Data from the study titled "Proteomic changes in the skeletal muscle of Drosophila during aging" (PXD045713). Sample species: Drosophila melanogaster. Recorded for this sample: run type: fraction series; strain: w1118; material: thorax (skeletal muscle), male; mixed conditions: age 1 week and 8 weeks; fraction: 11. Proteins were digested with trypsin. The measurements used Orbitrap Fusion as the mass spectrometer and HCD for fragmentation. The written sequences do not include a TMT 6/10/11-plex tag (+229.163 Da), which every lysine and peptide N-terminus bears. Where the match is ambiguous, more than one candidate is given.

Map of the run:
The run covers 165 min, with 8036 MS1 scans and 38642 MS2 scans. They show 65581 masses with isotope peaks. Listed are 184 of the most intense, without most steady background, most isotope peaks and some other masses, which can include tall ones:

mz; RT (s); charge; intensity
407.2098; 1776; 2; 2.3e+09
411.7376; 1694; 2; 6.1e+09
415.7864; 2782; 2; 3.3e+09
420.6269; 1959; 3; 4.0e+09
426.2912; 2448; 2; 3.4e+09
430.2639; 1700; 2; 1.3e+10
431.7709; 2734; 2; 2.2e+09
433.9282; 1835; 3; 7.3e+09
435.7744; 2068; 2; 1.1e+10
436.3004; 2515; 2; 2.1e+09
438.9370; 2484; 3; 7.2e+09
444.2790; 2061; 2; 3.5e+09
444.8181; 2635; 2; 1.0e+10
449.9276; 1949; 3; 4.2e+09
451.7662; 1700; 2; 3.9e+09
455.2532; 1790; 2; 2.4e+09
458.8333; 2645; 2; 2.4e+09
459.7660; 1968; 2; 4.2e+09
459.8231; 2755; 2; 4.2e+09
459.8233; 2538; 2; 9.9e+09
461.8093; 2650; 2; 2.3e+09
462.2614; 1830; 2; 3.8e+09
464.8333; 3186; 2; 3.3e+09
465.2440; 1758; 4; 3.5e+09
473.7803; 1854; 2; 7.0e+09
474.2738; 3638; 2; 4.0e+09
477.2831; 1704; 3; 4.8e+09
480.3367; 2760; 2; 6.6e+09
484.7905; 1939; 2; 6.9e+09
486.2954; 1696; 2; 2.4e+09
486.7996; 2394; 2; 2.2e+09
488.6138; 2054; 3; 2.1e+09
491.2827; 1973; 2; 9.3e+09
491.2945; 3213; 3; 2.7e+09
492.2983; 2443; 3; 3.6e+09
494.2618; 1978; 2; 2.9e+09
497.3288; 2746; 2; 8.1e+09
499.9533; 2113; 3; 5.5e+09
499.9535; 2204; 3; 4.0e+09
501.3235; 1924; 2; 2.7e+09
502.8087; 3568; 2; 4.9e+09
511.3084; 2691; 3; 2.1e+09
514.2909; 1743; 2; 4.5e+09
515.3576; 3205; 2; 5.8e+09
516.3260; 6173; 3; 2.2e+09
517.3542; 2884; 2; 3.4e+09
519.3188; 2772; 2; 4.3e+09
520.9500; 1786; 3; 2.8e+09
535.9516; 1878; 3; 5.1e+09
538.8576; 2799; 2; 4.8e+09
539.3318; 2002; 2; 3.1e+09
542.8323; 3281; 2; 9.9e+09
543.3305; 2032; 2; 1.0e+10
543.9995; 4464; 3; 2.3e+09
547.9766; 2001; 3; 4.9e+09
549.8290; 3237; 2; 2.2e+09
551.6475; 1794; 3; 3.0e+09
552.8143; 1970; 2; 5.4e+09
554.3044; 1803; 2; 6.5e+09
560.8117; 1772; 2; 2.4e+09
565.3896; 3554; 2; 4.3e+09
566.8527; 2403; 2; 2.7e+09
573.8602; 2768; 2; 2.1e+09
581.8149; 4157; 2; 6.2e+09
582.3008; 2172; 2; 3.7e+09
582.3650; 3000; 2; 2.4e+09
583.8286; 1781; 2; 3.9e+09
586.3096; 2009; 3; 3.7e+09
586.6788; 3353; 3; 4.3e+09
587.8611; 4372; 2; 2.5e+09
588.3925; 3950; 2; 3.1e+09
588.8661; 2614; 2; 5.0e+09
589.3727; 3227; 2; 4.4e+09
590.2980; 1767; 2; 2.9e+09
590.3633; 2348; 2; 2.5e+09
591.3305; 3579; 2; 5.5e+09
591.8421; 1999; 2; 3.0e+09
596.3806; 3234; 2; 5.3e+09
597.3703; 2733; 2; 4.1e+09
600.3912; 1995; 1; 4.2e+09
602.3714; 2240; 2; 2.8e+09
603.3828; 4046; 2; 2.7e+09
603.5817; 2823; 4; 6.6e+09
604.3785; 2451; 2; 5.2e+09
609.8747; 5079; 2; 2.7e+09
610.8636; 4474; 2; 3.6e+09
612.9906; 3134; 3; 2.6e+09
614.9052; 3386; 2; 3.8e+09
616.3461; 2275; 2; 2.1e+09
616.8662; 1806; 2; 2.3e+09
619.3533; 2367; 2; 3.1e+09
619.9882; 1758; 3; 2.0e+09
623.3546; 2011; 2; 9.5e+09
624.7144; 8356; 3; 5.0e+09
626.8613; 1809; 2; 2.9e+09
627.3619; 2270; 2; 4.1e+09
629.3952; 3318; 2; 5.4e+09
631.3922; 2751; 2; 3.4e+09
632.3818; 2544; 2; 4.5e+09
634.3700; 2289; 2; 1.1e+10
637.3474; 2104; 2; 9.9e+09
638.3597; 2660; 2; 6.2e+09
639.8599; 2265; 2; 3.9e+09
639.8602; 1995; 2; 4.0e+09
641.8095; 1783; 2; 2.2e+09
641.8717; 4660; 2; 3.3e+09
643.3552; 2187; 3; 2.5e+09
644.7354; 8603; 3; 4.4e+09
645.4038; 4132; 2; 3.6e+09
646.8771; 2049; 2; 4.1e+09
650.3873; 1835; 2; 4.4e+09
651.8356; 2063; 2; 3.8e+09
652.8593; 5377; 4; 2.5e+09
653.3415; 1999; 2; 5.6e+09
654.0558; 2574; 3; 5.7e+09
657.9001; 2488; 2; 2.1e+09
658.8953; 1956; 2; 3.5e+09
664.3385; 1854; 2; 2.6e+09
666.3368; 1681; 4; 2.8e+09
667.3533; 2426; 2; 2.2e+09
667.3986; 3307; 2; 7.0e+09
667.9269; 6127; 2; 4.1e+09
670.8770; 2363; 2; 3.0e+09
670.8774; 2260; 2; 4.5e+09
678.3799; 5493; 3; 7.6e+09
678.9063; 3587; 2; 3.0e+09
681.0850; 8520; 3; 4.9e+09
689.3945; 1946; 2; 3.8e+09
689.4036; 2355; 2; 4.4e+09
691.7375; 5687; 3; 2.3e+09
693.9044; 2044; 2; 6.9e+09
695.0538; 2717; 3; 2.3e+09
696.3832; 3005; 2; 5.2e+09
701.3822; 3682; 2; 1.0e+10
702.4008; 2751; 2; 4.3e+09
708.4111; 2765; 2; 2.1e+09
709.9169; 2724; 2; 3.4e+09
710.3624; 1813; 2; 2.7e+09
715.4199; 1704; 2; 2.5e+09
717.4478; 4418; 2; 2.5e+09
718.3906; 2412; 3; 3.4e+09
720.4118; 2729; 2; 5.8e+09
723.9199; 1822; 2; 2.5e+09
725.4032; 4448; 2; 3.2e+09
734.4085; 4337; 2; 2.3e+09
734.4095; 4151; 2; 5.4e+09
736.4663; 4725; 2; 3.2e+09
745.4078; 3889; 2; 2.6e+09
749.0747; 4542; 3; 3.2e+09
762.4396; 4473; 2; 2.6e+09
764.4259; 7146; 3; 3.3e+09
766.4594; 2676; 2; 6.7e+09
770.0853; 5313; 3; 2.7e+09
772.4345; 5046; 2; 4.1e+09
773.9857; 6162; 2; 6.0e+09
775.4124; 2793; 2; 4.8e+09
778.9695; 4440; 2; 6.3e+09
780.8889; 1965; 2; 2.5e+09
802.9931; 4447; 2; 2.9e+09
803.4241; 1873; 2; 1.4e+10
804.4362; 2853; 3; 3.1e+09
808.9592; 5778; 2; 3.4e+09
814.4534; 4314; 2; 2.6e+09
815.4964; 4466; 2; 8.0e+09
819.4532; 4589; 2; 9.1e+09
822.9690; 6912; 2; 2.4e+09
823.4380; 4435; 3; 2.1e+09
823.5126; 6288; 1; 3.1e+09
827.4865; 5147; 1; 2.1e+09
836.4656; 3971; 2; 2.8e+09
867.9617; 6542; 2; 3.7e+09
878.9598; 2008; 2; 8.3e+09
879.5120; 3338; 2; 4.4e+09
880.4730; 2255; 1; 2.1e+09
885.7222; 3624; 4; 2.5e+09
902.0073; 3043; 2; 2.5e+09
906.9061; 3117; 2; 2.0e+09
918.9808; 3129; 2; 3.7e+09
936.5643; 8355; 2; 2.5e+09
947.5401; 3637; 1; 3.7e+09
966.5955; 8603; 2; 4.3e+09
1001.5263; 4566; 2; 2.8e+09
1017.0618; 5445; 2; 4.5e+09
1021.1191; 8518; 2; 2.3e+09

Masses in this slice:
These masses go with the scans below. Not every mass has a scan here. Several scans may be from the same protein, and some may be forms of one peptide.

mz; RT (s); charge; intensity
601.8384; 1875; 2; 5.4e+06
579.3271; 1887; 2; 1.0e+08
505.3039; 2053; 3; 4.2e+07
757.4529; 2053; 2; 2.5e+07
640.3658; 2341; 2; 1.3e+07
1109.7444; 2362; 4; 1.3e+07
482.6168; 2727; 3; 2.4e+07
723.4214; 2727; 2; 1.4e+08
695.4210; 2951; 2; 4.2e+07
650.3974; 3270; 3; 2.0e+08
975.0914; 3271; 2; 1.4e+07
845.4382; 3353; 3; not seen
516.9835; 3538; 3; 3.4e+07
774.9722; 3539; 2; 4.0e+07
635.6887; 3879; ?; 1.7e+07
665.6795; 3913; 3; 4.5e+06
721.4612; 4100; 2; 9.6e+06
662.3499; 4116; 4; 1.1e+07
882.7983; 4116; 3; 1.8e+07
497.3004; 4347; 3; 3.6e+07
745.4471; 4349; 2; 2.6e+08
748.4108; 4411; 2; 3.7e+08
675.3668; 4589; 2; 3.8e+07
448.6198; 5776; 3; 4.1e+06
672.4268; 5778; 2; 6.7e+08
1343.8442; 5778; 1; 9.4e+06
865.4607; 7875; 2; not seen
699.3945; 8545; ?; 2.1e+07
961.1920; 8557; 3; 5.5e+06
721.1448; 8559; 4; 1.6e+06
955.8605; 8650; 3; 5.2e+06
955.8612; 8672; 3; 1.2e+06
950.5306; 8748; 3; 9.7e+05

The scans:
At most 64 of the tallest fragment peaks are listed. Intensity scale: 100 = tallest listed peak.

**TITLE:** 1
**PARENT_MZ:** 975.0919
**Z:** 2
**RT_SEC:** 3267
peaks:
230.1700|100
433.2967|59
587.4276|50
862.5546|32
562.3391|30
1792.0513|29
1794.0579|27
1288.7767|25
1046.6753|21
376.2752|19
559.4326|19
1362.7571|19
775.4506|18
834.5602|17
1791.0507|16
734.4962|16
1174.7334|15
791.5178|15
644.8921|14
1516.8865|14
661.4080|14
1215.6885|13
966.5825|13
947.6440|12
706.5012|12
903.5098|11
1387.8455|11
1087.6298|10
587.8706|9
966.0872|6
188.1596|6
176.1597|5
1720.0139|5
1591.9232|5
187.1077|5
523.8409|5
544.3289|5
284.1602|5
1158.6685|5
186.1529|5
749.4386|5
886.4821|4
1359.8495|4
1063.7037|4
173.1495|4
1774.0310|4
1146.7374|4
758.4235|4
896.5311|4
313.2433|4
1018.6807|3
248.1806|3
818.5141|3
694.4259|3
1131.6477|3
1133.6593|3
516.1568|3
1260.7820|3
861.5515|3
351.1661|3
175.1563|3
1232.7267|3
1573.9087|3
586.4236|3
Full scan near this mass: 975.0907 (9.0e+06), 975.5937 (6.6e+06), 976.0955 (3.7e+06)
Matched peaks:
mz,ion
230.1700,intact tag
376.2752,y(1)
433.2967,y(2)
523.8409,b(6) 2+
544.3289,y(3)-H2O
559.4326,a(1)
562.3391,y(3)
587.4276,b(1)
587.8706,b(7) 2+
644.8921,b(8) 2+
661.4080,y(4)
694.4259,b(9) 2+
706.5012,a(2)
734.4962,b(2)
758.4235,y(5)-NH3
775.4506,y(5)
791.5178,b(3)
834.5602,a(4)
862.5546,b(4)
886.4821,y(6)-NH3
903.5098,y(6)
966.0872,precursor-H2O 2+
966.5825,precursor-NH3 2+
1018.6807,a(6)
1046.6753,b(6)
1087.6298,y(8)
1146.7374,a(7)
1158.6685,y(9)
1174.7334,b(7)
1215.6885,y(10)
1260.7820,a(8)
1288.7767,b(8)
1359.8495,a(9)
1362.7571,y(11)
1387.8455,b(9)
1516.8865,b(10)
1573.9087,b(11)
Top hit: KFGALAQNVEGK (99%)

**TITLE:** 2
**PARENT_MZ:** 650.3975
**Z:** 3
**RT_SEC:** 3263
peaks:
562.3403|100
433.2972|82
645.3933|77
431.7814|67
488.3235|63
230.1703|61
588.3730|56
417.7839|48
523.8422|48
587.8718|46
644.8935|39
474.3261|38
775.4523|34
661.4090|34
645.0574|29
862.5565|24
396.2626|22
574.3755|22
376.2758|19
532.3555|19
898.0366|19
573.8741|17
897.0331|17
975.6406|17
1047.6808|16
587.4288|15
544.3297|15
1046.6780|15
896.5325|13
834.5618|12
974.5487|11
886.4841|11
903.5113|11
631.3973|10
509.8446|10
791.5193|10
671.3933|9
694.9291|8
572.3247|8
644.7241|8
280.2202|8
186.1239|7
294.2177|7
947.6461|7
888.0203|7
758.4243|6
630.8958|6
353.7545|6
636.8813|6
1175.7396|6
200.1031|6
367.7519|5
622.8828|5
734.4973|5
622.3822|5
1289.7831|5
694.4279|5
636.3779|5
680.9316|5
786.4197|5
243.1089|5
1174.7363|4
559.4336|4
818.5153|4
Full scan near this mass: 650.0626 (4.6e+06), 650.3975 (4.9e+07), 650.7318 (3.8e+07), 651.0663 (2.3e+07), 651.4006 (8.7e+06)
Same neutral mass as scan 1, in a different charge state and at about the same time. The peaks in common include scan 1's b(8) 2+, b(9) 2+, y(1), y(2), y(3), y(4), y(5) and y(6).
Matched peaks:
mz,ion
200.1031,int(AQ)
230.1703,intact tag
243.1089,int(QN)
294.2177,b(1) 2+
367.7519,b(2) 2+
376.2758,y(1)
396.2626,b(3) 2+
431.7814,b(4) 2+
433.2972,y(2)
488.3235,b(5) 2+
523.8422,b(6) 2+
544.3297,y(3)-H2O
559.4336,a(1)
562.3403,y(3)
587.4288,b(1)
587.8718,b(7) 2+
588.3730,b(7) 2+ iso1
636.3779,b(8)-NH3 2+
636.8813,b(8)-NH3 2+ iso1
644.7241,precursor-NH3 3+
644.8935,b(8) 2+
661.4090,y(4)
694.4279,b(9) 2+
734.4973,b(2)
758.4243,y(5)-NH3
775.4523,y(5)
791.5193,b(3)
834.5618,a(4)
862.5565,b(4)
886.4841,y(6)-NH3
903.5113,y(6)
947.6461,a(5)
974.5487,y(7)
975.6406,b(5)
1046.6780,b(6)
1047.6808,b(6) iso1
1174.7363,b(7)
1175.7396,b(7) iso1
Top hit: KFGALAQNVEGK (99%)

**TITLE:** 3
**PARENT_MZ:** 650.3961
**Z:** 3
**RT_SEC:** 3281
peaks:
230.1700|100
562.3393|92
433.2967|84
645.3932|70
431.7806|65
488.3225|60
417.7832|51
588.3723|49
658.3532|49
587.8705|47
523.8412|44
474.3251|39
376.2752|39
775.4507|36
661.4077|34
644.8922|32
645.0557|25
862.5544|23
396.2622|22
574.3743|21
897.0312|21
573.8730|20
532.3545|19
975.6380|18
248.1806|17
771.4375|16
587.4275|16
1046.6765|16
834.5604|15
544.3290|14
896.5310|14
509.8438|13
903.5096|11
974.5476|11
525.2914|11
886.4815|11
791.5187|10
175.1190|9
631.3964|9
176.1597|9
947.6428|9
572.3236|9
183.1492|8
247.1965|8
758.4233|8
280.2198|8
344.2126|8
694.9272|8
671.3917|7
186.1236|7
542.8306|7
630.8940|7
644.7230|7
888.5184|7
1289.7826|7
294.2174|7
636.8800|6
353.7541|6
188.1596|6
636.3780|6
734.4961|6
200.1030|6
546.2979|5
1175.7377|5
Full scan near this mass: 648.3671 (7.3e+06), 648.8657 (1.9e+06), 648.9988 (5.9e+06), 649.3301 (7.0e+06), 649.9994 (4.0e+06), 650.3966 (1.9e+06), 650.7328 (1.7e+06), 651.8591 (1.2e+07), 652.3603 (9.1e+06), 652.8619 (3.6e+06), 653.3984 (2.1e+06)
The same neutral mass as scan 1, in a different charge state and at about the same time. Recurring here: that scan's b(7) 2+, b(8) 2+, y(1), y(2), y(3), y(4), y(5) and y(6).
Matched peaks:
mz,ion
200.1030,int(AQ)
230.1700,intact tag
294.2174,b(1) 2+
376.2752,y(1)
396.2622,b(3) 2+
431.7806,b(4) 2+
433.2967,y(2)
488.3225,b(5) 2+
523.8412,b(6) 2+
544.3290,y(3)-H2O
562.3393,y(3)
587.4275,b(1)
587.8705,b(7) 2+
588.3723,b(7) 2+ iso1
636.3780,b(8)-NH3 2+
636.8800,b(8)-NH3 2+ iso1
644.7230,precursor-NH3 3+
644.8922,b(8) 2+
661.4077,y(4)
734.4961,b(2)
758.4233,y(5)-NH3
775.4507,y(5)
791.5187,b(3)
834.5604,a(4)
862.5544,b(4)
886.4815,y(6)-NH3
903.5096,y(6)
947.6428,a(5)
974.5476,y(7)
975.6380,b(5)
1046.6765,b(6)
Top hit: KFGALAQNVEGK (99%)

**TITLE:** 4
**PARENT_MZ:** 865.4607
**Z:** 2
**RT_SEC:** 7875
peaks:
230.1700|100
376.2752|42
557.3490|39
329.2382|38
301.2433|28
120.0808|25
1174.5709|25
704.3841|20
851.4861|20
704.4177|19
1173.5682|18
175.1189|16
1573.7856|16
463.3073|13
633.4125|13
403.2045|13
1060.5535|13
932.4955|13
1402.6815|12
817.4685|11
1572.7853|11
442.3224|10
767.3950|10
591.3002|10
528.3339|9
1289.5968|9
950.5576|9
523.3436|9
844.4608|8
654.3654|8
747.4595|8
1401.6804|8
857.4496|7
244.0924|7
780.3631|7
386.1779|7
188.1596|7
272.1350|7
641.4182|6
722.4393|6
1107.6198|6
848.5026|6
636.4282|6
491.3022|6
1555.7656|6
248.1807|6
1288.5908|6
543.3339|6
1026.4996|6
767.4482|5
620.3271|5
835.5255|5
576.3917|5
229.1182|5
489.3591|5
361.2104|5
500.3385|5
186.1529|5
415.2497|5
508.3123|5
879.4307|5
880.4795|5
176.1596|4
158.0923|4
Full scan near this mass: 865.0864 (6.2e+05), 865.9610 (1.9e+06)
Matched peaks:
mz,ion
120.0808,imm F
158.0923,y(1)-NH3
175.1189,y(1)
230.1700,intact tag
272.1350,y(2)-NH3
301.2433,a(1)
329.2382,b(1)
386.1779,y(3)-NH3
403.2045,y(3)
442.3224,b(2)
557.3490,b(3)
704.4177,b(4)
780.3631,y(6)
851.4861,b(5)
879.4307,y(7)
950.5576,b(6)
1026.4996,y(8)
1173.5682,y(9)
1174.5709,y(9) iso1
1288.5908,y(10)
1289.5968,y(10) iso1
1401.6804,y(11)
1402.6815,y(11) iso1
Top hit: VIDFFVTFENNR (99%)

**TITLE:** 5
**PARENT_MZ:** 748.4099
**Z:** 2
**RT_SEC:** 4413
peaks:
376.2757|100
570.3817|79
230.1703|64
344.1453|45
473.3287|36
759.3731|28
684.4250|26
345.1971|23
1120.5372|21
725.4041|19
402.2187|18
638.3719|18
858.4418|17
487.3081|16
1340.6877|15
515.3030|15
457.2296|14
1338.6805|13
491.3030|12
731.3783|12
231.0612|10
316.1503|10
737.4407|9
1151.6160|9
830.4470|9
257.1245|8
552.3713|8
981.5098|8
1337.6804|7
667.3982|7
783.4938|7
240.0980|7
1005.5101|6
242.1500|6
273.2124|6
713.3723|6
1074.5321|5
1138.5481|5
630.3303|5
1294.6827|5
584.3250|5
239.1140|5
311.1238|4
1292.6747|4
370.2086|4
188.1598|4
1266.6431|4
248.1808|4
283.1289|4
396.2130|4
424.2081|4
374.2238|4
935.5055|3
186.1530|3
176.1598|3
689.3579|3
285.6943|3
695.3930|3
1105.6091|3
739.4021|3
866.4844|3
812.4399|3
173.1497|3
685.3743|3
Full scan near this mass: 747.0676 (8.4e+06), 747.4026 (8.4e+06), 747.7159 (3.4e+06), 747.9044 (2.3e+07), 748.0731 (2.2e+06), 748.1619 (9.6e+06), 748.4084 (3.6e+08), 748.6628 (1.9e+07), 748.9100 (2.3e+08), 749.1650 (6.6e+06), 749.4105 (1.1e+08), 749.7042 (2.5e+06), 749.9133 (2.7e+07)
Matched peaks: none made
Top hit: no peptide assigned

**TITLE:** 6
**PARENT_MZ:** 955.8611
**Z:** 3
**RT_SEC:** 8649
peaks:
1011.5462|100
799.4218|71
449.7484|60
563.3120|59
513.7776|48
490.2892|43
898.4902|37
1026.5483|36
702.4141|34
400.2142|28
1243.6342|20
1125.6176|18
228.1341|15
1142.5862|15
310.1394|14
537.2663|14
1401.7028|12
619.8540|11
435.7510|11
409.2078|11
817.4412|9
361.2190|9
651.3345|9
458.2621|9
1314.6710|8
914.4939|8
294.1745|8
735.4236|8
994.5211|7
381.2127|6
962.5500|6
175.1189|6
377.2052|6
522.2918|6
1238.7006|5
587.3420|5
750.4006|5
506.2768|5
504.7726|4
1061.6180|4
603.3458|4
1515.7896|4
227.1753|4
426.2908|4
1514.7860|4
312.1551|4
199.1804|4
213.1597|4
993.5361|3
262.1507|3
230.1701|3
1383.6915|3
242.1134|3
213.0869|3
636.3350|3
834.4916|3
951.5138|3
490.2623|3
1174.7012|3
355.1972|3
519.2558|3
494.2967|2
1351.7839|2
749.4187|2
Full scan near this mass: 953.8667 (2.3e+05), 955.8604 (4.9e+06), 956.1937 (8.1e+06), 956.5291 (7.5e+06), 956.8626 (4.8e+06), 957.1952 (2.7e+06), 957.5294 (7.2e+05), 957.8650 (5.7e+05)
Matched peaks:
mz,ion
175.1189,y(1)
199.1804,int(IL-CO)
213.0869,int(PD)
213.1597,int(VI)
227.1753,int(IL)
228.1341,int(VQ)
230.1701,intact tag
262.1507,y(2)
310.1394,int(PPD)
312.1551,int(PDV)
361.2190,y(3)
377.2052,b(1)
400.2142,y(7)-H2O 2+
409.2078,int(PPDV)
426.2908,b(2)-CH4SO
490.2623,y(4)
490.2892,b(2)
506.2768,y(9) 2+
522.2918,int(PPDVL)
537.2663,int(PPDVQ)
587.3420,b(3)
603.3458,y(5)
636.3350,int(PPDVQV)
651.3345,int(PPDVLE)
702.4141,y(6)
735.4236,b(5)-CH4SO
799.4218,b(5)
817.4412,y(7)
834.4916,b(6)-CH4SO
898.4902,b(6)
914.4939,y(8)
962.5500,b(7)-CH4SO
993.5361,y(9)-H2O
994.5211,y(9)-NH3
1011.5462,y(9)
1026.5483,b(7)
1061.6180,b(8)-CH4SO
1125.6176,b(8)
1142.5862,y(10)
1174.7012,b(9)-CH4SO
1238.7006,b(9)
1243.6342,y(11)
1314.6710,y(12)
1351.7839,b(10)
1383.6915,y(13)-H2O
1401.7028,y(13)
1514.7860,y(14)
1515.7896,y(14) iso1
Top hit: M[+15.9949]LPPDVQVILLSATMPPDVLEVSR (99%)

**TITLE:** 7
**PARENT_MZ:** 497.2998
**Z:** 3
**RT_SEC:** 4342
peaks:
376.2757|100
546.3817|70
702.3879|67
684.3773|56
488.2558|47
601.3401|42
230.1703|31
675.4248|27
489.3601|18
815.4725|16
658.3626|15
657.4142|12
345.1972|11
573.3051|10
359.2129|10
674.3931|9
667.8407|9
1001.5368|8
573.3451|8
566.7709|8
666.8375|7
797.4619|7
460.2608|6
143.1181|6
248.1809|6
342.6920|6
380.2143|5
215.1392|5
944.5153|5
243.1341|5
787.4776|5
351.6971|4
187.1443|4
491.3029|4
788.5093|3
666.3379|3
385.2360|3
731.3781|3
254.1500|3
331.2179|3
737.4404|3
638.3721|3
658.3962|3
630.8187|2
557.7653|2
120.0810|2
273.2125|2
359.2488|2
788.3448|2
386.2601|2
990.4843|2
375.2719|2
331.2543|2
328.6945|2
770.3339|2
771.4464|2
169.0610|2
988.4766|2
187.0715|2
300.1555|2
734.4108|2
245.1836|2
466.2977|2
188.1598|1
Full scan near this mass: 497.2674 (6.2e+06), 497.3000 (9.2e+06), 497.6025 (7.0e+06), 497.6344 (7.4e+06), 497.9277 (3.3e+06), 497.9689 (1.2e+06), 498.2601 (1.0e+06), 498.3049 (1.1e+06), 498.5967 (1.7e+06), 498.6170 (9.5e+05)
Matched peaks:
mz,ion
169.0610,int(EG-H2O)
187.0715,int(EG)
187.1443,int(LT-CO)
215.1392,int(LT)
230.1703,intact tag
243.1341,int(EL)
245.1836,y(2) 2+
300.1555,int(LEG)
331.2179,a(1)
359.2129,b(1)
359.2488,y(1)-NH3
376.2757,y(1)
460.2608,a(2)
488.2558,b(2)
489.3601,y(2)
491.3029,precursor-H2O 3+
546.3817,y(3)
573.3451,a(3)
601.3401,b(3)
657.4142,y(4)-H2O
658.3962,y(4)-NH3
674.3931,a(4)
675.4248,y(4)
684.3773,b(4)-H2O
702.3879,b(4)
787.4776,a(5)
788.5093,y(5)
797.4619,b(5)-H2O
815.4725,b(5)
944.5153,b(6)
1001.5368,b(7)
Top hit: EELTLEGIK (99%)

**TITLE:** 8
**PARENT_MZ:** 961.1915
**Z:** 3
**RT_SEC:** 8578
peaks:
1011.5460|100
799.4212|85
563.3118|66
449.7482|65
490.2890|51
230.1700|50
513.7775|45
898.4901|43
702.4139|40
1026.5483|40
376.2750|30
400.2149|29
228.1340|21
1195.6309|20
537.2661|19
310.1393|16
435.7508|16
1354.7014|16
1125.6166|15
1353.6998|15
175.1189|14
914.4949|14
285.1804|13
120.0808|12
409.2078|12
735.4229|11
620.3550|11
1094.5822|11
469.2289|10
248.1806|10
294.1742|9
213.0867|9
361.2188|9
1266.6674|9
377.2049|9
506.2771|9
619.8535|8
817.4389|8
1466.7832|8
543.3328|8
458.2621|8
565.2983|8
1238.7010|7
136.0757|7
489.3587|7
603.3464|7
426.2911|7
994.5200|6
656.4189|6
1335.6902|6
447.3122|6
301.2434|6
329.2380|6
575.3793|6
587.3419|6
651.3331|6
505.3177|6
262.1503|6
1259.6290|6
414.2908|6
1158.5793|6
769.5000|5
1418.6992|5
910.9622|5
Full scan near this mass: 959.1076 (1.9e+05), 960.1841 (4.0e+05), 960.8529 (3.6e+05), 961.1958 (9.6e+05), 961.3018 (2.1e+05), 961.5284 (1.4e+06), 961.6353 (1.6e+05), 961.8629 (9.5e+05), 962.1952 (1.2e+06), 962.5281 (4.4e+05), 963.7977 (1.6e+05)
Compared with scan 6, this peptide measures about 15.99 Da heavier. Recurring here: that scan's y(2), y(3), y(5), y(6), y(7), y(8), y(9) and y(9) 2+. Moved by the same mass: scan 6's y(10) to 1158.5793, y(11) to 1259.6290.
Matched peaks:
mz,ion
175.1189,y(1)
213.0867,int(PD)
228.1340,int(VQ)
230.1700,intact tag
262.1503,y(2)
310.1393,int(PPD)
361.2188,y(3)
377.2049,b(1)
400.2149,y(7)-H2O 2+
409.2078,int(PPDV)
426.2911,b(2)-CH4SO
490.2890,b(2)
506.2771,y(9) 2+
537.2661,int(PPDVQ)
587.3419,b(3)
603.3464,y(5)
651.3331,int(PPDVLE)
702.4139,y(6)
735.4229,b(5)-CH4SO
799.4212,b(5)
817.4389,y(7)
898.4901,b(6)
914.4949,y(8)
994.5200,y(9)-NH3
1011.5460,y(9)
1026.5483,b(7)
1094.5822,y(10)-CH4SO
1125.6166,b(8)
1158.5793,y(10)
1195.6309,y(11)-CH4SO
1238.7010,b(9)
1259.6290,y(11)
1266.6674,y(12)-CH4SO
1353.6998,y(13)-CH4SO
1354.7014,y(13)-CH4SO iso1
1466.7832,y(14)-CH4SO
Top hit: M[+15.9949]LPPDVQVILLSATM[+15.9949]PPDVLEVSR (99%)

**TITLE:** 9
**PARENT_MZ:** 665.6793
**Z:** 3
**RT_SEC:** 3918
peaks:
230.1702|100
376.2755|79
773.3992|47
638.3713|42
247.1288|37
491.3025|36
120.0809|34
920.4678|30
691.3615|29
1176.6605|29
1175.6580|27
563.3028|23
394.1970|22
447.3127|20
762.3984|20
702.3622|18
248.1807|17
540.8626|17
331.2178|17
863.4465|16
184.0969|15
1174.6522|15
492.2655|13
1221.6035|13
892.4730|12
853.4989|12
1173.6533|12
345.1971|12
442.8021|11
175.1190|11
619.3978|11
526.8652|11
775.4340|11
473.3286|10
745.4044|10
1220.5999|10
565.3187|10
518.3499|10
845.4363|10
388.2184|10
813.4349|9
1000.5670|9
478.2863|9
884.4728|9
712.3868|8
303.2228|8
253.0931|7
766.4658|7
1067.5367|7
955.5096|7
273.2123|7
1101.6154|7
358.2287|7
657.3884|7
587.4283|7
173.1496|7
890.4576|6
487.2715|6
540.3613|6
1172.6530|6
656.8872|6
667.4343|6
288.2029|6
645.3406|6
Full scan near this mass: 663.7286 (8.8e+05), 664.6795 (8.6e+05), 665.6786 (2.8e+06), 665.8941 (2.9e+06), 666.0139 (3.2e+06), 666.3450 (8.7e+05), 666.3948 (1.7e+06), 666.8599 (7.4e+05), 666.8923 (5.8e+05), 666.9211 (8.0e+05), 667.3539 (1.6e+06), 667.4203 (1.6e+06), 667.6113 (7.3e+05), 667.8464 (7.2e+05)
Matched peaks:
mz,ion
120.0809,imm F
230.1702,intact tag
345.1971,b(1)
376.2755,y(1)
388.2184,y(4) 2+
491.3025,y(2)
492.2655,b(2)
563.3028,b(3)
638.3713,y(3)
691.3615,b(4)
762.3984,b(5)
775.4340,y(4)
845.4363,b(6)-H2O
863.4465,b(6)
890.4576,y(5)
1220.5999,b(9)
1221.6035,b(9) iso1
Top hit: DFAQATLEDHFDK (99%)

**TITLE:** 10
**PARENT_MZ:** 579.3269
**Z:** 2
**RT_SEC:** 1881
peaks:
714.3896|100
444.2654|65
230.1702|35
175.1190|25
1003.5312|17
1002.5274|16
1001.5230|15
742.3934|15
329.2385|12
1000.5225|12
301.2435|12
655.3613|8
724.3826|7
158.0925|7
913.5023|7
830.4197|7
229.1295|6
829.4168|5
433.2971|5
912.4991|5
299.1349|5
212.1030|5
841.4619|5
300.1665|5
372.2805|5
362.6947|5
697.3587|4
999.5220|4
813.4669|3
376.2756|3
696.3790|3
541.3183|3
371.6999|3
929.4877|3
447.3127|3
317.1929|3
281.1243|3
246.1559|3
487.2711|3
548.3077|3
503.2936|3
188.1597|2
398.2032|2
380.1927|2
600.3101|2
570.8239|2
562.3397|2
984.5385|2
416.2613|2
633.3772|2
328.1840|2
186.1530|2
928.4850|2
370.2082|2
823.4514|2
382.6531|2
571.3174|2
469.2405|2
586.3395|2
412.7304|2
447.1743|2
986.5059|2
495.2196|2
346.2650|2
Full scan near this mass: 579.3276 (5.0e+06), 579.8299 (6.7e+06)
Matched peaks:
mz,ion
158.0925,y(1)-NH3
175.1190,y(1)
212.1030,int(PN)
229.1295,y(2)-NH3
230.1702,intact tag
246.1559,y(2)
281.1243,int(PNS-H2O)
299.1349,int(PNS)
300.1665,y(3)-NH3
301.2435,a(1)
317.1929,y(3)
329.2385,b(1)
398.2032,int(PNSV)
416.2613,y(4)
444.2654,b(2)
469.2405,int(PNSVA)
503.2936,y(5)
541.3183,b(3)
600.3101,y(6)-NH3
655.3613,b(4)
696.3790,y(7)-H2O
697.3587,y(7)-NH3
714.3896,y(7)
724.3826,b(5)-H2O
742.3934,b(5)
813.4669,a(6)
823.4514,b(6)-H2O
829.4168,y(8)
841.4619,b(6)
912.4991,b(7)
Top hit: VDPNSVAAR (99%)

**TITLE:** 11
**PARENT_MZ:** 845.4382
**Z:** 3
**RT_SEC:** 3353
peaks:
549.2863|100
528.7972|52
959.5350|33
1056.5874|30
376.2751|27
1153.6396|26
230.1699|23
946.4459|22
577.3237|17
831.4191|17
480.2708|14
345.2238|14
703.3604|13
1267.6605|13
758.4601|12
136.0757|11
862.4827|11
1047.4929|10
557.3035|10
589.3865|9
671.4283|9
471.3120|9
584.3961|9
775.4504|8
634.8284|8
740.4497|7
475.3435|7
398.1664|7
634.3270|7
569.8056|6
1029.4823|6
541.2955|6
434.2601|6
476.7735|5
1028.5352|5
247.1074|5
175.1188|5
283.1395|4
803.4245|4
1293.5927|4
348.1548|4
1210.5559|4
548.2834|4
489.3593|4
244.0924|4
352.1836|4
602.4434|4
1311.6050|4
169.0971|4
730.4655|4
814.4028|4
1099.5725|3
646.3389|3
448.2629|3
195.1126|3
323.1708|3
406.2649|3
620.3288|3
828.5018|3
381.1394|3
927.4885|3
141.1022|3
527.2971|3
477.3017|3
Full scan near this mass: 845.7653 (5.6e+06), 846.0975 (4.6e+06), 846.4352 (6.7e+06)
Matched peaks:
mz,ion
175.1188,y(1)
230.1699,intact tag
345.2238,y(3)
448.2629,b(7) 2+
471.3120,b(3)
476.7735,b(8) 2+
541.2955,b(9) 2+
557.3035,y(5)
569.8056,b(10) 2+
584.3961,b(4)
634.3270,b(11) 2+
634.8284,b(11) 2+ iso1
671.4283,b(5)
730.4655,a(6)
740.4497,b(6)-H2O
758.4601,b(6)
814.4028,y(7)
927.4885,y(8)
1028.5352,y(9)
1099.5725,y(10)
1267.6605,precursor 2+
Top hit: AGLISSHGEGEPAATIQEPDLGR (99%)
Probably mixed in: GFDPGQDTYTAPPPSGENVK, charge 3, m/z 845.76; its peaks: y(1) 376.2751, b(2) 434.2601, y(2) 475.3435, b(3) 549.2863, y(3) 589.3865, b(4) 646.3389, b(5) 703.3604, y(5) 775.4504, b(6) 831.4191, y(6) 862.4827, b(7) 946.4459, y(7) 959.5350, b(8) 1047.4929, y(8) 1056.5874, y(9) 1153.6396, b(9) 1210.5559, b(10) 1311.6050

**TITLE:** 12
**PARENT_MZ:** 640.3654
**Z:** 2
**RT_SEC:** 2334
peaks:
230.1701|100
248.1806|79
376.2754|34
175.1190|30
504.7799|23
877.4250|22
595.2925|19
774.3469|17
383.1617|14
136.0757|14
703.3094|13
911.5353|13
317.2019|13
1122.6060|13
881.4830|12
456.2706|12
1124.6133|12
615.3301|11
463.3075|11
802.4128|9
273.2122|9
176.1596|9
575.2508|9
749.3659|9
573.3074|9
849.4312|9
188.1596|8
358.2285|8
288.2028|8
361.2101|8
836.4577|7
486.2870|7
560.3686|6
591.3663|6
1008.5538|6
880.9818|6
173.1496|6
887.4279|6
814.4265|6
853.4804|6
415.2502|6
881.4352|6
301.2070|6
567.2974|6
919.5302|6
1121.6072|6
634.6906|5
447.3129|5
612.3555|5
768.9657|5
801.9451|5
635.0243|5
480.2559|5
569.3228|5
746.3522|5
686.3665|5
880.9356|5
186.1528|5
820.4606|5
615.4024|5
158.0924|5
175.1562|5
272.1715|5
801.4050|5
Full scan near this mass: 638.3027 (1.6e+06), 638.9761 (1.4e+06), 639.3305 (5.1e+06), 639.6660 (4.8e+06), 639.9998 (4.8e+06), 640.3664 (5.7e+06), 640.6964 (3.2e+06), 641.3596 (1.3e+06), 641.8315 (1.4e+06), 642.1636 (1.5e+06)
Matched peaks:
mz,ion
230.1701,intact tag
361.2101,b(1)
376.2754,y(1)
820.4606,y(5)
919.5302,y(6)
Top hit: MVEESVK (60%)

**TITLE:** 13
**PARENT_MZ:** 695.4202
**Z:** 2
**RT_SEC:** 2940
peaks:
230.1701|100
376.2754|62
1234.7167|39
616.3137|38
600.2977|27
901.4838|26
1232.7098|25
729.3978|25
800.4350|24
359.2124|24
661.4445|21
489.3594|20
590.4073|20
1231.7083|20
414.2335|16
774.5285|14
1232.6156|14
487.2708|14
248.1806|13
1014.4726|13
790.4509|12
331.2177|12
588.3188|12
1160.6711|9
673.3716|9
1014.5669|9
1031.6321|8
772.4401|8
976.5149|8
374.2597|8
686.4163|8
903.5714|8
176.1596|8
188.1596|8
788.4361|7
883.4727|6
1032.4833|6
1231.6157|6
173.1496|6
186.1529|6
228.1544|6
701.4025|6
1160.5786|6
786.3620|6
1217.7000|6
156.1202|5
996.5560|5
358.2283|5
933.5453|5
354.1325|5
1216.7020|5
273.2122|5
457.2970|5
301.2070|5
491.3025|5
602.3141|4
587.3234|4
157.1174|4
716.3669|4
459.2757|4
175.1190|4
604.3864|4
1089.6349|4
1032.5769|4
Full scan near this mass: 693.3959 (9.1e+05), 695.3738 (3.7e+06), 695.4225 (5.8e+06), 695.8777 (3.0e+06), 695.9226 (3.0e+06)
Matched peaks:
mz,ion
230.1701,intact tag
273.2122,a(1)
301.2070,b(1)
358.2283,b(2)
376.2754,y(1)
457.2970,b(3)
489.3594,y(2)
673.3716,b(5)
686.4163,precursor-H2O 2+
772.4401,b(6)
883.4727,b(7)-H2O
901.4838,b(7)
933.5453,y(6)
996.5560,b(8)-H2O
1014.5669,b(8)
1089.6349,y(8)
Top hit: AGVSEVELK (90%)
Probably mixed in: EQELATLK, charge 2, m/z 695.42; its peaks: b(2) 487.2708, y(3) 590.4073, b(3) 616.3137, y(4) 661.4445, b(4) 729.3978, y(5) 774.5285, b(5) 800.4350, y(6) 903.5714, y(7) 1031.6321

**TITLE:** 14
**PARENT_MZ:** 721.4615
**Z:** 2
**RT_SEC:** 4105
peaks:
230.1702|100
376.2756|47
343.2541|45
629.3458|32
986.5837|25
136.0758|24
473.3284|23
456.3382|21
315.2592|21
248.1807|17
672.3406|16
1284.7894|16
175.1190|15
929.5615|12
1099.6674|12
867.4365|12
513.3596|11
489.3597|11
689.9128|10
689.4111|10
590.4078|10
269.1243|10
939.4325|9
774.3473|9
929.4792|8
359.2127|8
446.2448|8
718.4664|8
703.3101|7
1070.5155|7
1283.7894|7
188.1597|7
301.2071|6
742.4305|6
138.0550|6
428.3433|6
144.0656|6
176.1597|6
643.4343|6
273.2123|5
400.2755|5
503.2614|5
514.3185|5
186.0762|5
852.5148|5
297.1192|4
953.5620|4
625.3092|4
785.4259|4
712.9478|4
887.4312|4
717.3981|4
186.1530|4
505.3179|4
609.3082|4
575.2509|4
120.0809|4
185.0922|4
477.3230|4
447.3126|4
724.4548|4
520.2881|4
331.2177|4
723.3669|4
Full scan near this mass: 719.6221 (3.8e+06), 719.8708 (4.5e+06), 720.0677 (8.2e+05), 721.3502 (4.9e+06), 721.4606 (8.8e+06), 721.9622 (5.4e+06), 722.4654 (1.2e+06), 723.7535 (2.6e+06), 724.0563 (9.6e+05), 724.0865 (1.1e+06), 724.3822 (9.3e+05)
Matched peaks:
mz,ion
230.1702,intact tag
269.1243,int(GPN)
315.2592,a(1)
343.2541,b(1)
376.2756,y(1)
428.3433,a(2)
456.3382,b(2)
489.3597,y(2)
513.3596,b(3)
590.4078,y(3)
643.4343,y(4)-H2O
712.9478,precursor-NH3 2+
718.4664,y(5)
724.4548,b(5)
852.5148,b(7)
929.5615,y(7)
953.5620,b(8)
986.5837,y(8)
1099.6674,y(9)
Top hit: LIGPNGATLK (99%)

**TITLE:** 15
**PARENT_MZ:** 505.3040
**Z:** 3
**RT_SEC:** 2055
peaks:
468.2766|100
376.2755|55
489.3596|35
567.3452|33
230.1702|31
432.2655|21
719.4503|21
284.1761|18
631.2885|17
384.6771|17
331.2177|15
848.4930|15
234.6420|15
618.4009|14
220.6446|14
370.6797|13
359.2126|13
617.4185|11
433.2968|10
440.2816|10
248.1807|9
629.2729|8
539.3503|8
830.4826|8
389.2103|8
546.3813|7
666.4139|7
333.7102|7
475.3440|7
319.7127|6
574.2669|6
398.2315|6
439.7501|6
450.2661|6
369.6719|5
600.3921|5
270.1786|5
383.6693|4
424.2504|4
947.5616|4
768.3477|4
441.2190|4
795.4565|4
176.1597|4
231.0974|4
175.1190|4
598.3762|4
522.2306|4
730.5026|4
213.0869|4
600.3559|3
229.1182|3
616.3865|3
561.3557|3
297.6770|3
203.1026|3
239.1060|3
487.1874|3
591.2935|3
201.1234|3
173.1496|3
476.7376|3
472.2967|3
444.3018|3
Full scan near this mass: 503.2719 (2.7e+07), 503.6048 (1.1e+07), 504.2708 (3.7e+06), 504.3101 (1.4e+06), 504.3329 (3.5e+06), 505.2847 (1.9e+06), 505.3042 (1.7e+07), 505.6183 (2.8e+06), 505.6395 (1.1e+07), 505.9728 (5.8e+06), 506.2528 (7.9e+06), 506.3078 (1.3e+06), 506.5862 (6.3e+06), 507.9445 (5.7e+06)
Matched peaks:
mz,ion
201.1234,int(VE-CO)
203.1026,int(ET-CO)
213.0869,int(ET-H2O)
229.1182,int(VE)
230.1702,intact tag
231.0974,int(ET)
234.6420,b(2) 2+
284.1761,b(3) 2+
331.2177,b(1)
333.7102,b(4) 2+
376.2755,y(1)
398.2315,b(5) 2+
439.7501,b(6)-H2O 2+
440.2816,a(2)
450.2661,b(2)-H2O
468.2766,b(2)
489.3596,y(2)
539.3503,a(3)
567.3452,b(3)
600.3921,y(3)-H2O
618.4009,y(3)
666.4139,b(4)
719.4503,y(4)
795.4565,b(5)
830.4826,y(5)-H2O
848.4930,y(5)
947.5616,y(6)
Top hit: THVVETEIK (99%)

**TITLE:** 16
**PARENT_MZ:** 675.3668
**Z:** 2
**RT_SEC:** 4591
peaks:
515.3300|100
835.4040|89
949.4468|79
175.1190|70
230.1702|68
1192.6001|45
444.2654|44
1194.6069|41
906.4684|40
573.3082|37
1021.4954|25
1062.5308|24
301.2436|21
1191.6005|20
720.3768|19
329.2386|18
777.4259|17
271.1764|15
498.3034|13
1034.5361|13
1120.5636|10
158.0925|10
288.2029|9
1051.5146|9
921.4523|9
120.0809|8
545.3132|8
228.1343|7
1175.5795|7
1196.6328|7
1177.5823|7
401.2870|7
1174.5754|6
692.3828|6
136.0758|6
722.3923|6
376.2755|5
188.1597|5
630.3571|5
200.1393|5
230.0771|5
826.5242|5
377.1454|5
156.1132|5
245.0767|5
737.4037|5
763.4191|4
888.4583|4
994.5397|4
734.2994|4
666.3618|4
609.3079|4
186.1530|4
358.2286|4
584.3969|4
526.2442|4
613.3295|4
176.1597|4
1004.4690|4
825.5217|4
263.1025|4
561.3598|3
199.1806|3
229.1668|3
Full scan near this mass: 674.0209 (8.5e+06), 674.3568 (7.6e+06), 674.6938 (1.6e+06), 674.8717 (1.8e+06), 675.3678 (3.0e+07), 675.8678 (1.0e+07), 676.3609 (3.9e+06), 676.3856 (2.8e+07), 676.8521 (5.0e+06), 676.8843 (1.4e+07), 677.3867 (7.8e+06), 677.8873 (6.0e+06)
Matched peaks:
mz,ion
120.0809,imm F
158.0925,y(1)-NH3
175.1190,y(1)
200.1393,int(NL-CO)
228.1343,int(NL)
230.0771,int(DN)
230.1702,intact tag
245.0767,int(DE)
263.1025,int(FD)
271.1764,y(2)-NH3
288.2029,y(2)
301.2436,a(1)
329.2386,b(1)
377.1454,int(FDN)
401.2870,y(3)
444.2654,b(2)
498.3034,y(4)-NH3
515.3300,y(4)
545.3132,a(3)
573.3082,b(3)
613.3295,y(5)-NH3
630.3571,y(5)
666.3618,precursor-H2O 2+
692.3828,a(4)
720.3768,b(4)
777.4259,y(6)
835.4040,b(5)
888.4583,y(7)-H2O
906.4684,y(7)
921.4523,a(6)
949.4468,b(6)
1004.4690,y(8)-NH3
1021.4954,y(8)
1034.5361,a(7)
1062.5308,b(7)
Top hit: VDEFDNLIR (99%)

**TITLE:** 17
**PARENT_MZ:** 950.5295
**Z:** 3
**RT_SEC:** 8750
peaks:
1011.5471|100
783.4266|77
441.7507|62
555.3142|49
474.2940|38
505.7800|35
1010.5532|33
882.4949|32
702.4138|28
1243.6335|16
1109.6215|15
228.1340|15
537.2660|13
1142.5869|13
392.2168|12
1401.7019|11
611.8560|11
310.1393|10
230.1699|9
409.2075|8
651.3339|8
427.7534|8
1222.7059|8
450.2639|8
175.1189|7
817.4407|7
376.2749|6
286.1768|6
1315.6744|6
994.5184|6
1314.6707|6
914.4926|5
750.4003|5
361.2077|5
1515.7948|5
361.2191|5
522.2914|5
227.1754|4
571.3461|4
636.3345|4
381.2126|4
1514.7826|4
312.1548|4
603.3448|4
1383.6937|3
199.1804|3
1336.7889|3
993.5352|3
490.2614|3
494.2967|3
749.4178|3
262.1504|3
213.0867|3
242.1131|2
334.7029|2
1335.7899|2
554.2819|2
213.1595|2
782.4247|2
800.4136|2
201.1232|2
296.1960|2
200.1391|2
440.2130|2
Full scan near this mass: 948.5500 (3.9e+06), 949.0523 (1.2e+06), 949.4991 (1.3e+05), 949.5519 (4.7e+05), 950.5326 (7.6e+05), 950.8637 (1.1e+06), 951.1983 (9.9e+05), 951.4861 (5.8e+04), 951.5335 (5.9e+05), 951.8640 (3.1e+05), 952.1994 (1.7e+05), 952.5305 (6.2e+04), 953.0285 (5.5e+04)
Relative to scan 6, this peptide measures about 15.99 Da lighter. The peaks in common include that scan's y(7), y(8), y(9), y(10), y(11), y(12), y(13) and y(14). Moved by the same mass: that scan's b(1) to 361.2077, b(2) to 474.2940, b(3) to 571.3461, b(5) to 783.4266, b(6) to 882.4949.
Matched peaks:
mz,ion
175.1189,y(1)
199.1804,int(IL-CO)
200.1391,int(VQ-CO)
201.1232,int(LS)
213.0867,int(PD)
213.1595,int(VI)
227.1754,int(IL)
228.1340,int(VQ)
230.1699,intact tag
262.1504,y(2)
310.1393,int(PPD)
312.1548,int(PDV)
361.2077,b(1)
361.2191,y(3)
409.2075,int(PPDV)
440.2130,int(PDVQ)
474.2940,b(2)
490.2614,y(4)
522.2914,int(PPDVL)
537.2660,int(PPDVQ)
554.2819,int(PDVLE)
571.3461,b(3)
603.3448,y(5)
636.3345,int(PPDVQV)
651.3339,int(PPDVLE)
702.4138,y(6)
783.4266,b(5)
800.4136,y(7)-NH3
817.4407,y(7)
882.4949,b(6)
914.4926,y(8)
993.5352,b(7)-NH3
994.5184,y(9)-NH3
1010.5532,b(7)
1011.5471,y(9)
1109.6215,b(8)
1142.5869,y(10)
1222.7059,b(9)
1243.6335,y(11)
1314.6707,y(12)
1315.6744,y(12) iso1
1335.7899,b(10)
1336.7889,b(10) iso1
1383.6937,y(13)-H2O
1401.7019,y(13)
1514.7826,y(14)
1515.7948,y(14) iso1
Top hit: MLPPDVQVILLSATMPPDVLEVSR (99%)

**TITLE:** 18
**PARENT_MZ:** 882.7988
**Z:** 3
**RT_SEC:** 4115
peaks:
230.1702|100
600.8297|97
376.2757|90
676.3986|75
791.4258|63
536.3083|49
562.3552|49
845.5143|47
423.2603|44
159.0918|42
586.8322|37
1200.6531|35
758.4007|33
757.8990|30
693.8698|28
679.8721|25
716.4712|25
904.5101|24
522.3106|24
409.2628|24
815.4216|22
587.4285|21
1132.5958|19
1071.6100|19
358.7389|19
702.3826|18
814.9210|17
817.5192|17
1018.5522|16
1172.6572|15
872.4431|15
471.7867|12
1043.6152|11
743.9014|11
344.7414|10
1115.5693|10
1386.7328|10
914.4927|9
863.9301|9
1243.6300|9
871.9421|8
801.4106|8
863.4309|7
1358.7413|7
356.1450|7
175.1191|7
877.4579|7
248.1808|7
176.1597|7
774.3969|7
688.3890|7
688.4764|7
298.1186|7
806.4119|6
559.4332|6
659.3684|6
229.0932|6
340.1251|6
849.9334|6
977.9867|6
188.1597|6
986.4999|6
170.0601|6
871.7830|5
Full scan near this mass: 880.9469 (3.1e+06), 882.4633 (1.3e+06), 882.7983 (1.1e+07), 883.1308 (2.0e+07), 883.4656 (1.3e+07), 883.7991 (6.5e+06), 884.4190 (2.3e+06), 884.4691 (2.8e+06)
Matched peaks:
mz,ion
159.0918,imm W
229.0932,int(NN)
230.1702,intact tag
356.1450,int(EEP)
358.7389,b(2) 2+
376.2757,y(1)
423.2603,b(3) 2+
471.7867,b(4) 2+
536.3083,b(5) 2+
559.4332,a(1)
562.3552,y(2)
587.4285,b(1)
600.8297,b(6) 2+
659.3684,y(3)-NH3
676.3986,y(3)
688.4764,a(2)
693.8698,b(7) 2+
716.4712,b(2)
757.8990,b(8) 2+
758.4007,b(8) 2+ iso1
774.3969,y(4)-NH3
791.4258,y(4)
806.4119,b(9)-NH3 2+
814.9210,b(9) 2+
815.4216,b(9) 2+ iso1
817.5192,a(3)
845.5143,b(3)
863.4309,b(10)-NH3 2+
863.9301,b(10)-NH3 2+ iso1
871.9421,b(10) 2+
872.4431,b(10) 2+ iso1
904.5101,y(5)
1018.5522,y(6)
1043.6152,a(5)
1071.6100,b(5)
1115.5693,y(7)-NH3
1132.5958,y(7)
1172.6572,a(6)
1200.6531,b(6)
1243.6300,y(8)-NH3
1358.7413,a(7)
1386.7328,b(7)
Top hit: KEEPEEWQNNLDNWK (99%)

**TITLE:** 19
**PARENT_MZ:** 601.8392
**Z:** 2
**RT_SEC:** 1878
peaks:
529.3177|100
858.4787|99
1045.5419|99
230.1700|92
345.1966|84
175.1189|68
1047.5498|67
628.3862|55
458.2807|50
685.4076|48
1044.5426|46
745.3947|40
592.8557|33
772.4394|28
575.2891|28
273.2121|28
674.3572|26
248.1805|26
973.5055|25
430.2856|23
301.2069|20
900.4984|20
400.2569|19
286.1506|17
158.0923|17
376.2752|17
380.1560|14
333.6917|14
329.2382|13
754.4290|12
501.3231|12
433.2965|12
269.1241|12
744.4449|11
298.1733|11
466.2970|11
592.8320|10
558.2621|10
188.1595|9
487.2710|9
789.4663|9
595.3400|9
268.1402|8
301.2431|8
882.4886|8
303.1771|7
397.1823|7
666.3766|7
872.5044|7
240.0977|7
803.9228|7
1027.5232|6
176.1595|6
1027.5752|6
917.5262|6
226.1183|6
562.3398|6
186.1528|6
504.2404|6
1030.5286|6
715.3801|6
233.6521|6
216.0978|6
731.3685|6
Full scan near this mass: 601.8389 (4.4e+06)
Matched peaks:
mz,ion
158.0923,y(1)-NH3
175.1189,y(1)
216.0978,int(SQ)
230.1700,intact tag
286.1506,y(2)-NH3
303.1771,y(2)
345.1966,b(1)
430.2856,a(2)
458.2807,b(2)
501.3231,a(3)
529.3177,b(3)
558.2621,y(5)-NH3
575.2891,y(5)
592.8320,precursor-H2O 2+
628.3862,b(4)
674.3572,y(6)
685.4076,b(5)
744.4449,a(6)
745.3947,y(7)
754.4290,b(6)-H2O
772.4394,b(6)
858.4787,y(8)
872.5044,a(7)
882.4886,b(7)-H2O
900.4984,b(7)
Top hit: DLAVGSQQR (99%)

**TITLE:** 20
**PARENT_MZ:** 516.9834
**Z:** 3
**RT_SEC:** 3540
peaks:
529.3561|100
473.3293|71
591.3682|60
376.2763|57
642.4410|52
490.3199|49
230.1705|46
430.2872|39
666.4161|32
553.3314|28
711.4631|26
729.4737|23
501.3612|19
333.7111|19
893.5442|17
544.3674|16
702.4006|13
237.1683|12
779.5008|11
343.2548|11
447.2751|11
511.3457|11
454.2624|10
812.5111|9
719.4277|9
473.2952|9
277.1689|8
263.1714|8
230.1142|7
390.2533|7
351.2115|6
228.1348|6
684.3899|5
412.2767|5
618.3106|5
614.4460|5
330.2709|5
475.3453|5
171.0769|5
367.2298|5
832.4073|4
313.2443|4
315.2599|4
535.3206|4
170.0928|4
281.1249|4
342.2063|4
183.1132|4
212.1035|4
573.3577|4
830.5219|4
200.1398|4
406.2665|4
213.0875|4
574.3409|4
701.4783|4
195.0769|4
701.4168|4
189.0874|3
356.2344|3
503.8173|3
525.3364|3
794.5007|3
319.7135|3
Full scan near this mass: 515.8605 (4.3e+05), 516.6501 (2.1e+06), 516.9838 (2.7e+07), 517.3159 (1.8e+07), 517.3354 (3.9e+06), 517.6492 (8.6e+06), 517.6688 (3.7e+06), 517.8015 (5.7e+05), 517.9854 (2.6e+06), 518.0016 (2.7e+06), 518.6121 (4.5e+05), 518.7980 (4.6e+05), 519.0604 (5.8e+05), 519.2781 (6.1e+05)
Matched peaks:
mz,ion
171.0769,int(ST-H2O)
189.0874,int(ST)
212.1035,int(TQ-H2O)
230.1142,int(TQ)
230.1705,intact tag
315.2599,a(1)
343.2548,b(1)
351.2115,y(4)-H2O 2+
376.2763,y(1)
412.2767,b(2)-H2O
430.2872,b(2)
454.2624,y(6) 2+
473.2952,y(2)-NH3
490.3199,y(2)
501.3612,a(3)
511.3457,b(3)-H2O
529.3561,b(3)
573.3577,y(3)-H2O
574.3409,y(3)-NH3
591.3682,y(3)
614.4460,a(4)
642.4410,b(4)
701.4168,y(4)-H2O
701.4783,a(5)
702.4006,y(4)-NH3
711.4631,b(5)-H2O
719.4277,y(4)
729.4737,b(5)
812.5111,b(6)-H2O
830.5219,b(6)
Top hit: LSVLSTQTNK (99%)

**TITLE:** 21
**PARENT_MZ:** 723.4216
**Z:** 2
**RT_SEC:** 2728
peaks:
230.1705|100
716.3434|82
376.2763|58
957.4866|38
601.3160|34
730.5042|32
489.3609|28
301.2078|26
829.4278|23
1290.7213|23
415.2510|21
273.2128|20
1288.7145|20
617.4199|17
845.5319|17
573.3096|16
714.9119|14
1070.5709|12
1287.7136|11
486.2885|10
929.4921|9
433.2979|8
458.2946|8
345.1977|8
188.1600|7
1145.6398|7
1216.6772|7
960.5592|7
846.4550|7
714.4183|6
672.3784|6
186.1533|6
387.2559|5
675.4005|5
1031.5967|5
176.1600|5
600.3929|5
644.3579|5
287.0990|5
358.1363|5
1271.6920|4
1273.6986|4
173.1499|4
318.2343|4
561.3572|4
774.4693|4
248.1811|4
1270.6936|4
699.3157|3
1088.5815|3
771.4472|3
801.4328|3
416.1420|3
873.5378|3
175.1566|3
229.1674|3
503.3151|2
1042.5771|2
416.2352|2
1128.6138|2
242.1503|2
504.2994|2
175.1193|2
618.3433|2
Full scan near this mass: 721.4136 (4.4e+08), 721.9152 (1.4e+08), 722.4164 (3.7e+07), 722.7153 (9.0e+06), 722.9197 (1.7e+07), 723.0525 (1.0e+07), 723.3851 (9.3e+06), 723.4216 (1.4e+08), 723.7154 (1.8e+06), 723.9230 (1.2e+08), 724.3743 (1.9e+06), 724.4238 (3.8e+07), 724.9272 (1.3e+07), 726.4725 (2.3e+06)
Matched peaks:
mz,ion
230.1705,intact tag
345.1977,b(1)
376.2763,y(1)
433.2979,y(2)
561.3572,y(4)
573.3096,b(3)
672.3784,b(4)
675.4005,y(5)
714.4183,precursor-H2O 2+
714.9119,precursor-NH3 2+
771.4472,b(5)
774.4693,y(6)
873.5378,y(7)
1042.5771,a(9)
1070.5709,b(9)
Top hit: DIDVVNGAGK (95%)
Probably mixed in: ENQDLQLK, charge 2, m/z 723.42; its peaks: y(2) 489.3609, b(3) 601.3160, y(3) 617.4199, b(4) 716.3434, y(4) 730.5042, b(5) 829.4278, y(5) 845.5319, b(6) 957.4866

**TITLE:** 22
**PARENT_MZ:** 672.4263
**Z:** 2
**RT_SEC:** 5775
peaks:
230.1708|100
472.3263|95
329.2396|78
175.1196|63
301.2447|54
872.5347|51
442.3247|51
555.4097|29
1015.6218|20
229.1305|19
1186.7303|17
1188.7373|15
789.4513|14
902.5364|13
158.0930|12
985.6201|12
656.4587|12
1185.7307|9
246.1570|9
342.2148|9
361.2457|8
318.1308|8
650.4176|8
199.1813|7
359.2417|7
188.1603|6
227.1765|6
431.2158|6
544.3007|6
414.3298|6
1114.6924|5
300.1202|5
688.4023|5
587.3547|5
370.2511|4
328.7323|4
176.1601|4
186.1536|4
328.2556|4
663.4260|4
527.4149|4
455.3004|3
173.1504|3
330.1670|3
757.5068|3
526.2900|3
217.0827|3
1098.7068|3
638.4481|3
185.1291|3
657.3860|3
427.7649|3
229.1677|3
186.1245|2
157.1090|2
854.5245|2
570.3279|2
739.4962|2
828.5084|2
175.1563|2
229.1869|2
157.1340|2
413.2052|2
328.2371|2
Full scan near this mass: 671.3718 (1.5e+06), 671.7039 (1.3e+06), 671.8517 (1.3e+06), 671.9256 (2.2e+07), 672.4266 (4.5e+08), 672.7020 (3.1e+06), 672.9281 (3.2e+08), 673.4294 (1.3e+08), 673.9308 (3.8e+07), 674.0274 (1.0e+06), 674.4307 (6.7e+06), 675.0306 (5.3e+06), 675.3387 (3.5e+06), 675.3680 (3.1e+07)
Matched peaks:
mz,ion
157.1090,y(1)-H2O
157.1340,int(LA-CO)
158.0930,y(1)-NH3
175.1196,y(1)
185.1291,int(LA)
199.1813,int(LI-CO)
217.0827,int(TD)
227.1765,int(LI)
229.1305,y(2)-NH3
230.1708,intact tag
246.1570,y(2)
300.1202,int(TTD-H2O)
301.2447,a(1)
318.1308,int(TTD)
329.2396,b(1)
330.1670,int(TDL)
342.2148,y(3)-NH3
359.2417,y(3)
414.3298,a(2)
431.2158,int(ITTD)
442.3247,b(2)
455.3004,y(4)-NH3
472.3263,y(4)
527.4149,a(3)
555.4097,b(3)
570.3279,y(5)-NH3
587.3547,y(5)
638.4481,b(4)-H2O
656.4587,b(4)
663.4260,precursor-H2O 2+
688.4023,y(6)
739.4962,b(5)-H2O
757.5068,b(5)
789.4513,y(7)
854.5245,b(6)-H2O
872.5347,b(6)
902.5364,y(8)
985.6201,b(7)
1015.6218,y(9)
1098.7068,b(8)
Top hit: VLITTDLLAR (99%)

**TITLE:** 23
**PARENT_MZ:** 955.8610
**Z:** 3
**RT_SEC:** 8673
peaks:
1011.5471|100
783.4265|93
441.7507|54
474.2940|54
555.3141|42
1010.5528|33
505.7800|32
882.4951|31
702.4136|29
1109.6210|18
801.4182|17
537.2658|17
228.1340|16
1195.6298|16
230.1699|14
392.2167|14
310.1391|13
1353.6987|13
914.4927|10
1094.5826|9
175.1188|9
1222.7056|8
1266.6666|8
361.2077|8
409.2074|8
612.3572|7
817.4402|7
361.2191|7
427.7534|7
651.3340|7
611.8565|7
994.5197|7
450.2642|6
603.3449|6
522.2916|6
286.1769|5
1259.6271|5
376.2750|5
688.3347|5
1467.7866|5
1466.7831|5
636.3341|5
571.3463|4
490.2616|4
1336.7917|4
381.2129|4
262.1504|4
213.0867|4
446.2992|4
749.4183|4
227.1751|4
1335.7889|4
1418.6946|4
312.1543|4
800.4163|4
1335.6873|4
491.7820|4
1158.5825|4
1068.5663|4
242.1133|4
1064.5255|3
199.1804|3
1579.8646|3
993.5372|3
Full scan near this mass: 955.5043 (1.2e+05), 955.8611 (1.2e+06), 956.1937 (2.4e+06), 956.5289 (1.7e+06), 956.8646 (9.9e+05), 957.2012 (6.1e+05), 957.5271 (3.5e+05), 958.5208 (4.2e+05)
Same precursor as scan 6 and at about the same time. A modification may sit on another residue here, which would move the fragments between the two sites. Recurring here: that scan's y(2), y(3), y(4), y(5), y(6), y(7), y(8) and y(9).
Matched peaks:
mz,ion
175.1188,y(1)
199.1804,int(IL-CO)
213.0867,int(PD)
227.1751,int(IL)
228.1340,int(VQ)
230.1699,intact tag
262.1504,y(2)
310.1391,int(PPD)
312.1543,int(PDV)
361.2077,b(1)
361.2191,y(3)
409.2074,int(PPDV)
446.2992,a(2)
474.2940,b(2)
490.2616,y(4)
522.2916,int(PPDVL)
537.2658,int(PPDVQ)
571.3463,b(3)
603.3449,y(5)
636.3341,int(PPDVQV)
651.3340,int(PPDVLE)
702.4136,y(6)
783.4265,b(5)
800.4163,y(7)-NH3
817.4402,y(7)
882.4951,b(6)
914.4927,y(8)
994.5197,y(9)-NH3
1010.5528,b(7)
1011.5471,y(9)
1094.5826,y(10)-CH4SO
1109.6210,b(8)
1158.5825,y(10)
1195.6298,y(11)-CH4SO
1222.7056,b(9)
1259.6271,y(11)
1266.6666,y(12)-CH4SO
1335.7889,b(10)
1336.7917,b(10) iso1
1353.6987,y(13)-CH4SO
1466.7831,y(14)-CH4SO
1467.7866,y(14)-CH4SO iso1
1579.8646,y(15)-CH4SO
Top hit: MLPPDVQVILLSATM[+15.9949]PPDVLEVSR (99%)

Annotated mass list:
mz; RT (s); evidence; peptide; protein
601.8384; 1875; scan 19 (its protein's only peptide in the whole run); DLAVGSQQR; Mybbp1A (rests on one peptide)
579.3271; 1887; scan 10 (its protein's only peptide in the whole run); VDPNSVAAR; PeriA (rests on one peptide)
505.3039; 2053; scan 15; THVVETEIK; CG43427
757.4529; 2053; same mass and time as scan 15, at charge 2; THVVETEIK; CG43427
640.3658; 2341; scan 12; MVEESVK (uncertain); Mfap1, if the peptide is right
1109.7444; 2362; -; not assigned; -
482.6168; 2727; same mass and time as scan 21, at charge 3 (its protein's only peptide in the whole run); DIDVVNGAGK; Iswi (rests on one peptide)
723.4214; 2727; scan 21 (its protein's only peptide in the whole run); DIDVVNGAGK; Iswi (rests on one peptide)
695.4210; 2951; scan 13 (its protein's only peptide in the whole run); AGVSEVELK; WASp (rests on one peptide)
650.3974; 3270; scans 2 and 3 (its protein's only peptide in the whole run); KFGALAQNVEGK; Prat2 (rests on one peptide)
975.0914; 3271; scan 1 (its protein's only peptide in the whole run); KFGALAQNVEGK; Prat2 (rests on one peptide)
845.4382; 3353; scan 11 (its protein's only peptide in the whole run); AGLISSHGEGEPAATIQEPDLGR; Pal2 (rests on one peptide)
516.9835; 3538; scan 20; LSVLSTQTNK; l(2)gl
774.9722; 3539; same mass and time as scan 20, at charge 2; LSVLSTQTNK; l(2)gl
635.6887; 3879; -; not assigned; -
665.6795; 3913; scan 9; DFAQATLEDHFDK; Mfap1
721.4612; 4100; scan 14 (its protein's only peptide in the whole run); LIGPNGATLK; dbe (rests on one peptide)
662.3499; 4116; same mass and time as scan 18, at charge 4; KEEPEEWQNNLDNWK; CG43427
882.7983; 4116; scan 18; KEEPEEWQNNLDNWK; CG43427
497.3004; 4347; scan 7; EELTLEGIK; eIF4A
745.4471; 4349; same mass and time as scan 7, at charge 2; EELTLEGIK; eIF4A
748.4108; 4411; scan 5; not assigned; -
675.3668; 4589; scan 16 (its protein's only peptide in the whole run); VDEFDNLIR; FI23918p1 (Q9VGJ7) (rests on one peptide)
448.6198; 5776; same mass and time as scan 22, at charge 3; VLITTDLLAR; eIF4A
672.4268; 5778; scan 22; VLITTDLLAR; eIF4A
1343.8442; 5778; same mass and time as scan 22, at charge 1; VLITTDLLAR; eIF4A
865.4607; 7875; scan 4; VIDFFVTFENNR; l(2)gl
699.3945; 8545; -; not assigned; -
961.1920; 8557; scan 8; M[+15.9949]LPPDVQVILLSATM[+15.9949]PPDVLEVSR; eIF4A
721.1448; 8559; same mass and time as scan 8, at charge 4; M[+15.9949]LPPDVQVILLSATM[+15.9949]PPDVLEVSR; eIF4A
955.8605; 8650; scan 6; M[+15.9949]LPPDVQVILLSATMPPDVLEVSR; eIF4A
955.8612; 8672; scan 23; MLPPDVQVILLSATM[+15.9949]PPDVLEVSR; eIF4A
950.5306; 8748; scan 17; MLPPDVQVILLSATMPPDVLEVSR; eIF4A

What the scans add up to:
- Scans 4 and 20: 2 peptides of Lethal(2) giant larvae protein (l(2)gl, P08111). These scans cover residues 328-339 and 1085-1094 of its 1161 residues.
- Scans 6, 7, 8, 17, 22 and 23: 3 peptides of Eukaryotic initiation factor 4A (eIF4A, Q02748). These scans cover residues 199-222, 236-244 and 322-331 of its 403 residues.
- Scans 15 and 18: 2 peptides of Uncharacterized protein CG43427 (CG43427, Q0KIC3). These scans cover residues 98-112 and 1218-1226 of its 1372 residues.